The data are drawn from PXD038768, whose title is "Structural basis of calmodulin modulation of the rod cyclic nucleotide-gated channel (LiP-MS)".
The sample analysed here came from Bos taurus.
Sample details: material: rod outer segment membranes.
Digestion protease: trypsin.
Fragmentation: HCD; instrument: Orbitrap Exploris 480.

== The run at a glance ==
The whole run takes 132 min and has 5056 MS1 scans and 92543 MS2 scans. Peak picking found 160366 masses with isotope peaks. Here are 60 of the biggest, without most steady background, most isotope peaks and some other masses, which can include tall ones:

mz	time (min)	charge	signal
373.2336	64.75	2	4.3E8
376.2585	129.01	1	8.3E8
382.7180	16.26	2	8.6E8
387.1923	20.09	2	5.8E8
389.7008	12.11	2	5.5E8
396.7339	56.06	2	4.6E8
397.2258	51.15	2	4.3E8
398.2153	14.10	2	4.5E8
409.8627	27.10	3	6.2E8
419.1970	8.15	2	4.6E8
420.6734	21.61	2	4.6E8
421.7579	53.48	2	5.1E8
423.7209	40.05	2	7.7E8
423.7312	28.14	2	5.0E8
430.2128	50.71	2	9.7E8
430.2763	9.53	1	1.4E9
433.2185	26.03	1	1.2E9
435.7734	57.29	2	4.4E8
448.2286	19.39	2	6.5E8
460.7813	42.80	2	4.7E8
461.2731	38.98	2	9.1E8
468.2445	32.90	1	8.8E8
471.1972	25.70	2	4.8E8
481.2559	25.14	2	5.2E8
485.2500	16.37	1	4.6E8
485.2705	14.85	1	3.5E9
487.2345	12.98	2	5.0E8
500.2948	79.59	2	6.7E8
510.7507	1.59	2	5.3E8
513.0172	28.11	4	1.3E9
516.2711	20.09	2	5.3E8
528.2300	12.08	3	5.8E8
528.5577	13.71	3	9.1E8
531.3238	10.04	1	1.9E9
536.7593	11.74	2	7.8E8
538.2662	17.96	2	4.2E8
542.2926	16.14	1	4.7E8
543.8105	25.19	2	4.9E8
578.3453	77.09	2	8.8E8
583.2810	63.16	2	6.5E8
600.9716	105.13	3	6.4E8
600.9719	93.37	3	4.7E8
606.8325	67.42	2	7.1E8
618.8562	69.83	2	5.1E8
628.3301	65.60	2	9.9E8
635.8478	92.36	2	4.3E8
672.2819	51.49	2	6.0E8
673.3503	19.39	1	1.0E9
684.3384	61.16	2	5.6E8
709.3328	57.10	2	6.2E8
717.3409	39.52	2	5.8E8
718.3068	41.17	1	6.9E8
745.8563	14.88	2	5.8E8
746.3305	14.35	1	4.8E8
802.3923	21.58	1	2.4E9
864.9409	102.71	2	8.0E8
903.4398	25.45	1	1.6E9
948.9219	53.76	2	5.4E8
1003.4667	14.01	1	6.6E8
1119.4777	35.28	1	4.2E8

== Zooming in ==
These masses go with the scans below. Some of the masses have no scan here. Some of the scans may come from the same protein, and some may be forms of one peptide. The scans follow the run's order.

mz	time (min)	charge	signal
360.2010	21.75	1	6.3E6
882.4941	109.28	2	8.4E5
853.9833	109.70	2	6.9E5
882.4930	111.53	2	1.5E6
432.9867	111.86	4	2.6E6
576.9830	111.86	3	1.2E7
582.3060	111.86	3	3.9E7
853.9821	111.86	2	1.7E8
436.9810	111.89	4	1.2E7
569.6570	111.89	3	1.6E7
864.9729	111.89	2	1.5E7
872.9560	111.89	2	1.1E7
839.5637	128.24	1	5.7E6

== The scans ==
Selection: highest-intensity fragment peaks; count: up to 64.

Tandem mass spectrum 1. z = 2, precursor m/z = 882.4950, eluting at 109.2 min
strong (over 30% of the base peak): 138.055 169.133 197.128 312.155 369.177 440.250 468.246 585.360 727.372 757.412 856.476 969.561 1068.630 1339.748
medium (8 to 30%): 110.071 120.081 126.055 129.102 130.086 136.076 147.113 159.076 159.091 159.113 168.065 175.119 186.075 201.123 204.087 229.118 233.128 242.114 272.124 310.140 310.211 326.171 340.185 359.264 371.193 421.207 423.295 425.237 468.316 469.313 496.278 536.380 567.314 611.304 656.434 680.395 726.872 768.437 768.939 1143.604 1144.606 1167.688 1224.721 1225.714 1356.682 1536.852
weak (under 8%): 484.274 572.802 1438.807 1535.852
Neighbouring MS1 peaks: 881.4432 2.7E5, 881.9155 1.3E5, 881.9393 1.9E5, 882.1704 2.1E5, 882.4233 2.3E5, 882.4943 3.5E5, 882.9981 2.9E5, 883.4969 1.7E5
Labelled peaks: 147.113 y1 +K; 359.264 y3 +LV; 585.360 y5 +PE; 757.412 y6 +D[+57.0215]; 856.476 y7 +V; 969.561 y8 +L; 1068.630 y9 +V; 1167.688 y10 +V; 1224.721 y11 +G; 1339.748 y12 +D; 1438.807 y13 +V; 768.437 y14++ +P; 229.118 b2 +VE; 326.171 b3 +P; 425.237 b4 +V; 129.102 y1-H2O; 130.086 y1-NH3; 201.123 a2; 272.124 internal VDG; 312.155 internal PVD; 340.185 internal PEL; 369.177 internal VD[+57.0215]P; 371.193 internal VDGV; 468.246 internal PVDGV; 484.274 internal VLVD[+57.0215]; 567.314 internal PVDGVV; 768.939 y14++ 13C; 1225.714 y11 13C
Hits:
* VEPVDGVVLVD[+57.0215]PELVK	0.90
From: S-arrestin (SAG, P08168)

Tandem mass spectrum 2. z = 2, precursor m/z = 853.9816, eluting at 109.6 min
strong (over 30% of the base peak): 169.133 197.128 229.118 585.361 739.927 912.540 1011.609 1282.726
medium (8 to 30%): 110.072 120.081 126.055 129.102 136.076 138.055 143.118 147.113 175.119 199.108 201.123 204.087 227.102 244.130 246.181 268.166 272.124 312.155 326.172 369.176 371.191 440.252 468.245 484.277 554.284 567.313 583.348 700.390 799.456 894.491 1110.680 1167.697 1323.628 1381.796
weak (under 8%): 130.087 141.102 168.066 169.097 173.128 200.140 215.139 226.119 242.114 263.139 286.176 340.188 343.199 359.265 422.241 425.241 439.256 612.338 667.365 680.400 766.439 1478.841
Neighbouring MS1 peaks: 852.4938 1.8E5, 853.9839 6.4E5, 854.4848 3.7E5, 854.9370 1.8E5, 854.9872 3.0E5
Relative to scan 1, this peptide measures about 57.03 Da lighter. The peaks in common include that scan's b2, b3, b4, y1, y3 and y5. Shifted by that mass: that scan's y6 to 700.390, y7 to 799.456, y8 to 912.540, y9 to 1011.609, y10 to 1110.680.
Labelled peaks: 147.113 y1 +K; 246.181 y2 +V; 359.265 y3 +L; 585.361 y5 +PE; 700.390 y6 +D; 799.456 y7 +V; 912.540 y8 +L; 1011.609 y9 +V; 1110.680 y10 +V; 1167.697 y11 +G; 1282.726 y12 +D; 1381.796 y13 +V; 1478.841 y14 +P; 739.927 y14++; 229.118 b2 +VE; 326.172 b3 +P; 425.241 b4 +V; 129.102 y1-H2O; 130.087 y1-NH3; 201.123 a2; 169.133 internal PV-CO; 197.128 internal PV; 199.108 internal EP-CO; 227.102 internal EP; 272.124 internal VDG; 312.155 internal PVD; 340.188 internal PEL; 369.176 internal PVDG; 371.191 internal VDGV; 439.256 internal PELV; 468.245 internal PVDGV; 567.313 internal PVDGVV
Hits:
* VEPVDGVVLVDPELVK	0.99
From: S-arrestin (SAG, P08168)

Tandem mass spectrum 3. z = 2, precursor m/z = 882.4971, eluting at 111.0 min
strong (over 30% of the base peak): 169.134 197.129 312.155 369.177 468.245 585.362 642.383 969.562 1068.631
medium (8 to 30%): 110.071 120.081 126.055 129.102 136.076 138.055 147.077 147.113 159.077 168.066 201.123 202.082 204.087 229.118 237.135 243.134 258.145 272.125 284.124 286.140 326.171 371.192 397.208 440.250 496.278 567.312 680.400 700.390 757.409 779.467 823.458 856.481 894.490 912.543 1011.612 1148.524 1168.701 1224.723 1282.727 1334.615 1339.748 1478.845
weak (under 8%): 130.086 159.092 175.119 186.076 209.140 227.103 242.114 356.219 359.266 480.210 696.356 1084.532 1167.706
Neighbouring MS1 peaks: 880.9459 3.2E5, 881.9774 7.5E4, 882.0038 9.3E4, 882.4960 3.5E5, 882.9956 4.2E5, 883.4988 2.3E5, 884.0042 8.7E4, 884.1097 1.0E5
The same precursor as scan 1, but 2 min later. A modification may sit on another residue here, which would move the fragments between the two sites. The peaks in common include that scan's y3, y6, y7, y8, y9, y10, y11 and y12.
Labelled peaks: 147.113 y1 +K; 359.266 y3 +LV; 642.383 y5 +PE[+57.0215]; 757.409 y6 +D; 856.481 y7 +V; 969.562 y8 +L; 1068.631 y9 +V; 1167.706 y10 +V; 1224.723 y11 +G; 1339.748 y12 +D; 229.118 b2 +VE; 326.171 b3 +P; 696.356 b7; 129.102 y1-H2O; 130.086 y1-NH3; 201.123 a2; 272.125 internal VDG; 312.155 internal PVD; 369.177 internal PVDG; 371.192 internal VDGV; 397.208 internal PE[+57.0215]L; 468.245 internal PVDGV; 496.278 internal PE[+57.0215]LV; 567.312 internal PVDGVV; 1168.701 y10 13C
Hits:
* VEPVDGVVLVDPE[+57.0215]LVK	0.65
* VEPVDGVVLVD[+57.0215]PELVK	0.10
* something else	0.25
From: S-arrestin (SAG, P08168), if the peptide is right

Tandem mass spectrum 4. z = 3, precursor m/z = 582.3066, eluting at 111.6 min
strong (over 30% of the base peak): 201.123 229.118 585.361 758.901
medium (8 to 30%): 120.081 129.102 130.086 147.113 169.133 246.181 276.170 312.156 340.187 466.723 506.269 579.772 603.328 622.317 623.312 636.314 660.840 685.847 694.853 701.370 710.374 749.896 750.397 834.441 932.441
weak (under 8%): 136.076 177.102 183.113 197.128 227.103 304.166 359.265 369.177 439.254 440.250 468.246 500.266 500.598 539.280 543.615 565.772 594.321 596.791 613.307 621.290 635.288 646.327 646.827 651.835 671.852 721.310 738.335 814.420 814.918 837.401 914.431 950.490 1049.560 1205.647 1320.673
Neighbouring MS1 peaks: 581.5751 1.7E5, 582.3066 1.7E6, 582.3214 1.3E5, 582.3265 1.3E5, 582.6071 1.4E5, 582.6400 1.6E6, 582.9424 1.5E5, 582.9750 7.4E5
Against scan 1, the neutral mass is about 19.08 Da lighter. The peaks in common include that scan's b2, y1 and y3. Moved by the same mass: that scan's y6 to 738.335, y7 to 837.401, y8 to 950.490, y9 to 1049.560, y11 to 1205.647.
Labelled peaks: 147.113 y1 +K; 246.181 y2 +V; 359.265 y3 +L; 623.312 y5 +PE[+37.9469]; 312.156 y5++; 738.335 y6 +D; 837.401 y7 +V; 950.490 y8 +L; 1049.560 y9 +V; 1205.647 y11 +GV; 603.328 y11++; 1320.673 y12 +D; 660.840 y12++; 710.374 y13++ +V; 758.901 y14++ +P; 506.269 y14+++; 229.118 b2 +VE; 129.102 y1-H2O; 130.086 y1-NH3; 721.310 y6-NH3; 594.321 y11-H2O++; 651.835 y12-H2O++; 701.370 y13-H2O++; 749.896 y14-H2O++; 814.420 y15-H2O++; 201.123 a2; 169.133 internal PV-CO; 197.128 internal PV; 227.103 internal EP; 369.177 internal PVDG; 468.246 internal PVDGV; 750.397 y14-H2O++ 13C; 814.918 y15-H2O++ 13C
Hits:
* VEPVDGVVLVDPELVK with a calcium ion in place of two protons (+37.947 Da) (unlocalised)	0.90
From: S-arrestin (SAG, P08168)

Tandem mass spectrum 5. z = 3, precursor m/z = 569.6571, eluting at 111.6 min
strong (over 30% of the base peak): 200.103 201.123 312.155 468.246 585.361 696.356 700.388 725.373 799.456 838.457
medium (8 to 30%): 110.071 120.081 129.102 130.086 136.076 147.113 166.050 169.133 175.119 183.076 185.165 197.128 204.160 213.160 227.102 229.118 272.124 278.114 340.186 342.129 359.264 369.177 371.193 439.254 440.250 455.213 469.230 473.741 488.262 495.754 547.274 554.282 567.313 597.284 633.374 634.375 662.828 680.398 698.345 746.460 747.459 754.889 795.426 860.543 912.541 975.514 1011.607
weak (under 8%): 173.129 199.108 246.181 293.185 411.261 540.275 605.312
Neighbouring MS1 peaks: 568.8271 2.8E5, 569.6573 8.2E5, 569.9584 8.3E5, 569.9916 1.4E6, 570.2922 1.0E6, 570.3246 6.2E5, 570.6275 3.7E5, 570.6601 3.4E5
Same neutral mass as scan 2, at another charge, but 2 min later. Shared peaks include that scan's y1, y2, y3, y5, y6, y7, y8 and y9.
Labelled peaks: 147.113 y1 +K; 246.181 y2 +V; 359.264 y3 +L; 585.361 y5 +PE; 293.185 y5++; 700.388 y6 +D; 799.456 y7 +V; 912.541 y8 +L; 1011.607 y9 +V; 229.118 b2 +VE; 597.284 b6; 696.356 b7 +V; 795.426 b8 +V; 129.102 y1-H2O; 130.086 y1-NH3; 201.123 a2; 272.124 internal VDG; 312.155 internal PVD; 340.186 internal PEL; 342.129 internal DPE; 369.177 internal PVDG; 371.193 internal VDGV; 439.254 internal PELV; 455.213 internal DPEL; 468.246 internal PVDGV; 567.313 internal PVDGVV
Hits:
* VEPVDGVVLVDPELVK	0.99
From: S-arrestin (SAG, P08168)

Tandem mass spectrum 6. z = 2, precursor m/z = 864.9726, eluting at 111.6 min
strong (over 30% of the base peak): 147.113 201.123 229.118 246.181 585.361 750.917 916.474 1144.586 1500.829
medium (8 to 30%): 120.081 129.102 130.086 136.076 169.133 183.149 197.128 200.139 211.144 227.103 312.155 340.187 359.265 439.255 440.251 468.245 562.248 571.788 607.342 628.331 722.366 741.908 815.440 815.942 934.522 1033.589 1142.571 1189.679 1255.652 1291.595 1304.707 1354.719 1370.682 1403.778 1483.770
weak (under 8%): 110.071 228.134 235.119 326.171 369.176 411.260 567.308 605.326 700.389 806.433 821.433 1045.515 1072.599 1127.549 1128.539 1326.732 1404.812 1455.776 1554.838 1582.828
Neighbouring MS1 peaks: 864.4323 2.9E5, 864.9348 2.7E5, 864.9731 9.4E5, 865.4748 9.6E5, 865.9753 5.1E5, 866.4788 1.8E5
Relative to scan 5, this peptide measures about 21.98 Da heavier. Recurring here: scan 5's b2, y1, y2, y3 and y5. Shifted by that mass: that scan's y6 to 722.366, y7 to 821.433, y8 to 934.522, y9 to 1033.589.
Labelled peaks: 147.113 y1 +K; 246.181 y2 +V; 359.265 y3 +L; 585.361 y5 +PE; 722.366 y6 +D[+21.9819]; 821.433 y7 +V; 934.522 y8 +L; 1033.589 y9 +V; 1189.679 y11 +GV; 1304.707 y12 +D; 1403.778 y13 +V; 1500.829 y14 +P; 750.917 y14++; 815.440 y15++ +E; 229.118 b2 +VE; 326.171 b3 +P; 1144.586 b11; 1370.682 b13 +PE; 1483.770 b14 +L; 1582.828 b15 +V; 129.102 y1-H2O; 130.086 y1-NH3; 741.908 y14-H2O++; 806.433 y15-H2O++; 201.123 a2; 1455.776 a14; 1554.838 a15; 169.133 internal PV-CO; 197.128 internal PV; 227.103 internal EP; 312.155 internal PVD; 340.187 internal PEL; 369.176 internal PVDG; 439.255 internal PELV; 468.245 internal PVDGV; 815.942 y15++ 13C
Hits:
* VEPVDGVVLVDPELVK and a sodium ion in place of a proton (+21.982 Da), position not fixed by the fragments	0.90
From: S-arrestin (SAG, P08168)

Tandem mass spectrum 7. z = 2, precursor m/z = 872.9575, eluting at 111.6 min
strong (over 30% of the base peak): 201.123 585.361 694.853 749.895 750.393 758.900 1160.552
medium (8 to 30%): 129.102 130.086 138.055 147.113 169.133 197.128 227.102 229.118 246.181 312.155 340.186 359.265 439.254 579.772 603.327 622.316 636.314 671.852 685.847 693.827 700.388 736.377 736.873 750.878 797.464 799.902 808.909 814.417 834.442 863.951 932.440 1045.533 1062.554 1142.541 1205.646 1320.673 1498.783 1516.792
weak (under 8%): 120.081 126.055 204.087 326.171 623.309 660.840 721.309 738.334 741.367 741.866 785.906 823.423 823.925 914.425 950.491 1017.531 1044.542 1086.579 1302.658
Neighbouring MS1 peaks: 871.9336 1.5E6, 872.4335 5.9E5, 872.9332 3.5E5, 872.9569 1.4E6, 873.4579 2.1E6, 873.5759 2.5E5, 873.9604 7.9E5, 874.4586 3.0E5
The same neutral mass as scan 4, in a different charge state and at about the same time. A modification may sit on another residue here, which would move the fragments between the two sites. Shared peaks include that scan's y3, y6, y8, y11, y11++, y12, y12++ and y14++.
Labelled peaks: 147.113 y1 +K; 246.181 y2 +V; 359.265 y3 +L; 585.361 y5 +PE; 738.334 y6 +D[+37.9469]; 950.491 y8 +LV; 1205.646 y11 +GVV; 603.327 y11++; 1320.673 y12 +D; 660.840 y12++; 1516.792 y14 +PV; 758.900 y14++; 823.423 y15++ +E; 229.118 b2 +VE; 326.171 b3 +P; 1160.552 b11; 129.102 y1-H2O; 130.086 y1-NH3; 721.309 y6-NH3; 1302.658 y12-H2O; 1498.783 y14-H2O; 749.895 y14-H2O++; 750.393 y14-NH3++; 814.417 y15-H2O++; 1142.541 b11-H2O; 201.123 a2; 863.951 precursor-H2O++; 169.133 internal PV-CO; 197.128 internal PV; 227.102 internal EP; 312.155 internal PVD; 340.186 internal PEL; 439.254 internal PELV; 823.925 y15++ 13C
Hits:
* VEPVDGVVLVDPELVK with a calcium ion in place of two protons (+37.947 Da) (unlocalised)	0.90
From: S-arrestin (SAG, P08168)

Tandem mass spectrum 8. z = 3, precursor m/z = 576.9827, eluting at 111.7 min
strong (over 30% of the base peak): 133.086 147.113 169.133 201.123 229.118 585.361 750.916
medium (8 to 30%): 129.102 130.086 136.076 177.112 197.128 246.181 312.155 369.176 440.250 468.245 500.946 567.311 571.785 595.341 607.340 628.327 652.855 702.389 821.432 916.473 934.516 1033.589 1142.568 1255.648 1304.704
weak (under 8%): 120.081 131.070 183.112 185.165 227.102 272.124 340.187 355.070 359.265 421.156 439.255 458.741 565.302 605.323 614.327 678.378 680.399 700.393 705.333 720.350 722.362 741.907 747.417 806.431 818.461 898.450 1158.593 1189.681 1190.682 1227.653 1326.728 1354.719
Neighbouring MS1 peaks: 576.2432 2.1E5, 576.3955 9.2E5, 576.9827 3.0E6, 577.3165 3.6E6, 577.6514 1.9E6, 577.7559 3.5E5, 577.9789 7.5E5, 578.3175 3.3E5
Same neutral mass as scan 6, at another charge and at about the same time. Shared peaks include scan 6's y5, y6, y7, y8, y9, y11, y12 and y14++.
Labelled peaks: 147.113 y1 +K; 246.181 y2 +V; 359.265 y3 +L; 585.361 y5 +PE; 722.362 y6 +D[+21.9819]; 821.432 y7 +V; 934.516 y8 +L; 1033.589 y9 +V; 1189.681 y11 +GV; 595.341 y11++; 1304.704 y12 +D; 652.855 y12++; 702.389 y13++ +V; 750.916 y14++ +P; 500.946 y14+++; 229.118 b2 +VE; 129.102 y1-H2O; 130.086 y1-NH3; 705.333 y6-NH3; 741.907 y14-H2O++; 806.431 y15-H2O++; 201.123 a2; 169.133 internal PV-CO; 197.128 internal PV; 227.102 internal EP; 272.124 internal VDG; 312.155 internal PVD; 340.187 internal PEL; 369.176 internal PVDG; 439.255 internal PELV; 468.245 internal PVDGV; 567.311 internal PVDGVV; 1190.682 y11 13C
Hits:
* VEPVDGVVLVDPELVK, carrying a sodium ion in place of a proton (+21.982 Da) at an undetermined site	0.90
From: S-arrestin (SAG, P08168)

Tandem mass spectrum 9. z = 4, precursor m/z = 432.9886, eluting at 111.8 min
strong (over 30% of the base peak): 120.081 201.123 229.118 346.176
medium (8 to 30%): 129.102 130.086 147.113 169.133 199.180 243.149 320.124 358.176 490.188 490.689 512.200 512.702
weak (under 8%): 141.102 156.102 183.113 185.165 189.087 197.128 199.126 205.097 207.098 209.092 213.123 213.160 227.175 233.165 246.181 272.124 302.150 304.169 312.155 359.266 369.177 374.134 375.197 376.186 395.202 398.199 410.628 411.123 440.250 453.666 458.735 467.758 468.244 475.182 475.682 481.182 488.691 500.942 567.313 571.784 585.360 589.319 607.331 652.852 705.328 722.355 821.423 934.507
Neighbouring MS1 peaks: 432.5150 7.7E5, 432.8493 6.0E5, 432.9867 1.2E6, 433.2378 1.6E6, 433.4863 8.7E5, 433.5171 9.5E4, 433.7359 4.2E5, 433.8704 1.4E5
The same neutral mass as scan 8, at another charge and at about the same time. The peaks in common include that scan's b2, y1, y2, y3, y5, y7, y8 and y12++.
Labelled peaks: 147.113 y1 +K; 246.181 y2 +V; 359.266 y3 +L; 585.360 y5 +PE; 821.423 y7 +VD[+21.9819]; 934.507 y8 +L; 467.758 y8++; 652.852 y12++; 229.118 b2 +VE; 129.102 y1-H2O; 130.086 y1-NH3; 201.123 a2; 272.124 internal VDG; 312.155 internal PVD; 369.177 internal PVDG; 468.244 internal PVDGV; 567.313 internal PVDGVV
Hits:
* VEPVDGVVLVDPELVK + a sodium ion in place of a proton (+21.982 Da) (site open)	0.90
From: S-arrestin (SAG, P08168)

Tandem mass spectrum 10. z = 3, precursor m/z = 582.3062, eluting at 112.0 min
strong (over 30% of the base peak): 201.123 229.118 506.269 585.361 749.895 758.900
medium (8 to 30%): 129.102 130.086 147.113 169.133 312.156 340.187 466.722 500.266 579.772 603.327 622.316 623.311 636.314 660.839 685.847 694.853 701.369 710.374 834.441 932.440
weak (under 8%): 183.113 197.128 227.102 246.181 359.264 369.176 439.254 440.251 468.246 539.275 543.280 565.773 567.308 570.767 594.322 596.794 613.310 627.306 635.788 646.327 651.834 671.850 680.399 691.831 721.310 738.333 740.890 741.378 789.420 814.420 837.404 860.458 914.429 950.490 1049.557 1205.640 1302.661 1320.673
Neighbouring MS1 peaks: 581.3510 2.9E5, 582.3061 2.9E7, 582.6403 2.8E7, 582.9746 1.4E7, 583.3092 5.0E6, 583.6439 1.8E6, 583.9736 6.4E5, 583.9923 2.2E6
Same precursor as scan 4 and at about the same time. A modification may sit on another residue here, which would move the fragments between the two sites. Shared peaks include that scan's y9, y11, y11++, y12, y12++, y13++, y14++ and y14+++.
Labelled peaks: 147.113 y1 +K; 246.181 y2 +V; 359.264 y3 +L; 585.361 y5 +PE; 738.333 y6 +D[+37.9469]; 837.404 y7 +V; 950.490 y8 +L; 1049.557 y9 +V; 1205.640 y11 +GV; 603.327 y11++; 1320.673 y12 +D; 660.839 y12++; 710.374 y13++ +V; 758.900 y14++ +P; 506.269 y14+++; 229.118 b2 +VE; 129.102 y1-H2O; 130.086 y1-NH3; 721.310 y6-NH3; 594.322 y11-H2O++; 1302.661 y12-H2O; 651.834 y12-H2O++; 701.369 y13-H2O++; 749.895 y14-H2O++; 814.420 y15-H2O++; 201.123 a2; 169.133 internal PV-CO; 197.128 internal PV; 227.102 internal EP; 312.156 internal PVD; 340.187 internal PEL; 369.176 internal PVDG; 439.254 internal PELV; 468.246 internal PVDGV
Hits:
* VEPVDGVVLVDPELVK plus a calcium ion in place of two protons (+37.947 Da), site not determined	0.90
From: S-arrestin (SAG, P08168)

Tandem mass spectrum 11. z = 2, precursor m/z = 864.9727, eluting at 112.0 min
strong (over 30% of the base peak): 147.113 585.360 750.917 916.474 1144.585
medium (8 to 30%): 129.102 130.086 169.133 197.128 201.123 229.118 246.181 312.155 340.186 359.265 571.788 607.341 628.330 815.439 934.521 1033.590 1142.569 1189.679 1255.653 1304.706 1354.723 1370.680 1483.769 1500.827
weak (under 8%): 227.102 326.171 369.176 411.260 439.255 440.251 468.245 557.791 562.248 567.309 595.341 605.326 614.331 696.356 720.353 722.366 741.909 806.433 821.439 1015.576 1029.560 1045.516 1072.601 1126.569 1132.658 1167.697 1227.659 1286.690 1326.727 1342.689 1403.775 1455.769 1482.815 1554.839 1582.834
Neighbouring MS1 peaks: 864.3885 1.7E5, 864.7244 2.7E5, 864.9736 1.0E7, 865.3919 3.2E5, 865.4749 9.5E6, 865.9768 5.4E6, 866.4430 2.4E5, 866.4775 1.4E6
Same precursor as scan 6 and at about the same time. Recurring here: that scan's y8, y9, y11, y12, y13, y14, y14++ and y15++.
Labelled peaks: 147.113 y1 +K; 246.181 y2 +V; 359.265 y3 +L; 585.360 y5 +PE; 722.366 y6 +D[+21.9819]; 821.439 y7 +V; 934.521 y8 +L; 1033.590 y9 +V; 1132.658 y10 +V; 1189.679 y11 +G; 595.341 y11++; 1304.706 y12 +D; 1403.775 y13 +V; 1500.827 y14 +P; 750.917 y14++; 815.439 y15++ +E; 229.118 b2 +VE; 326.171 b3 +P; 696.356 b7; 1144.585 b11; 1370.680 b13 +PE; 1483.769 b14 +L; 1582.834 b15 +V; 129.102 y1-H2O; 130.086 y1-NH3; 1015.576 y9-H2O; 1286.690 y12-H2O; 1482.815 y14-H2O; 741.909 y14-H2O++; 806.433 y15-H2O++; 1126.569 b11-H2O; 201.123 a2; 1342.689 a13; 1455.769 a14; 1554.839 a15; 169.133 internal PV-CO; 197.128 internal PV; 227.102 internal EP; 312.155 internal PVD; 340.186 internal PEL; 369.176 internal PVDG; 439.255 internal PELV; 468.245 internal PVDGV
Hits:
* VEPVDGVVLVDPELVK and a sodium ion in place of a proton (+21.982 Da), position not fixed by the fragments	0.90
From: S-arrestin (SAG, P08168)

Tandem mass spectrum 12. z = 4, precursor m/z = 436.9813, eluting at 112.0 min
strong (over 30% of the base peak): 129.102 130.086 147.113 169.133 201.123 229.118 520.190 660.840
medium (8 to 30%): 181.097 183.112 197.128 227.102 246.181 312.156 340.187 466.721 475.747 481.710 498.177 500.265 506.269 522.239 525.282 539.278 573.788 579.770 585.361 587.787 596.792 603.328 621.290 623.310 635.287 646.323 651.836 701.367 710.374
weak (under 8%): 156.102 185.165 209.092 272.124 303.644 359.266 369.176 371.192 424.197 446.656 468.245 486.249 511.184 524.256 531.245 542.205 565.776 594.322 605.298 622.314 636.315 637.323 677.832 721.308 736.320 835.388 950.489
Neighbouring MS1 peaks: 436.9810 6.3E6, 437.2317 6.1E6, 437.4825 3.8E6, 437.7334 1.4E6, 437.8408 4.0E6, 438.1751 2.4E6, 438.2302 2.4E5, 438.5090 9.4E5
Same neutral mass as scan 10, in a different charge state and at about the same time. A modification may sit on another residue here, which would move the fragments between the two sites. The peaks in common include that scan's b2, y1, y2, y3, y8, y11++, y12++ and y13++.
Labelled peaks: 147.113 y1 +K; 246.181 y2 +V; 359.266 y3 +L; 623.310 y5 +PE[+37.9469]; 312.156 y5++; 950.489 y8 +LVD; 475.747 y8++; 525.282 y9++ +V; 603.328 y11++ +GV; 660.840 y12++ +D; 710.374 y13++ +V; 229.118 b2 +VE; 129.102 y1-H2O; 130.086 y1-NH3; 605.298 y5-H2O; 303.644 y5-NH3++; 721.308 y6-NH3; 594.322 y11-H2O++; 651.836 y12-H2O++; 701.367 y13-H2O++; 201.123 a2; 169.133 internal PV-CO; 197.128 internal PV; 209.092 internal EP-H2O; 227.102 internal EP; 272.124 internal VDG; 369.176 internal PVDG; 371.192 internal VDGV; 468.245 internal PVDGV
Hits:
* VEPVDGVVLVDPELVK with a calcium ion in place of two protons (+37.947 Da); the site is not settled	0.90
From: S-arrestin (SAG, P08168)

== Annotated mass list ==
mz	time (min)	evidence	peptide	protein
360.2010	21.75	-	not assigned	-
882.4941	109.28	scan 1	VEPVDGVVLVD[+57.0215]PELVK	SAG
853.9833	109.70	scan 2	VEPVDGVVLVDPELVK	SAG
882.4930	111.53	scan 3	VEPVDGVVLVDPE[+57.0215]LVK (uncertain)	SAG, if the peptide is right
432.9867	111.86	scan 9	VEPVDGVVLVDPELVK with a sodium ion in place of a proton (+21.982 Da) (unlocalised)	SAG
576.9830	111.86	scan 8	VEPVDGVVLVDPELVK and a sodium ion in place of a proton (+21.982 Da), position not fixed by the fragments	SAG
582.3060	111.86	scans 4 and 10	VEPVDGVVLVDPELVK, carrying a calcium ion in place of two protons (+37.947 Da) at an undetermined site	SAG
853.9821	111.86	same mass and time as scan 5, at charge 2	VEPVDGVVLVDPELVK	SAG
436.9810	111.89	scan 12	VEPVDGVVLVDPELVK with a calcium ion in place of two protons (+37.947 Da); the site is not settled	SAG
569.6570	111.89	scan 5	VEPVDGVVLVDPELVK	SAG
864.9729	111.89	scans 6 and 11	VEPVDGVVLVDPELVK, carrying a sodium ion in place of a proton (+21.982 Da) at an undetermined site	SAG
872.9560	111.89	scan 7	VEPVDGVVLVDPELVK, carrying a calcium ion in place of two protons (+37.947 Da) at an undetermined site	SAG
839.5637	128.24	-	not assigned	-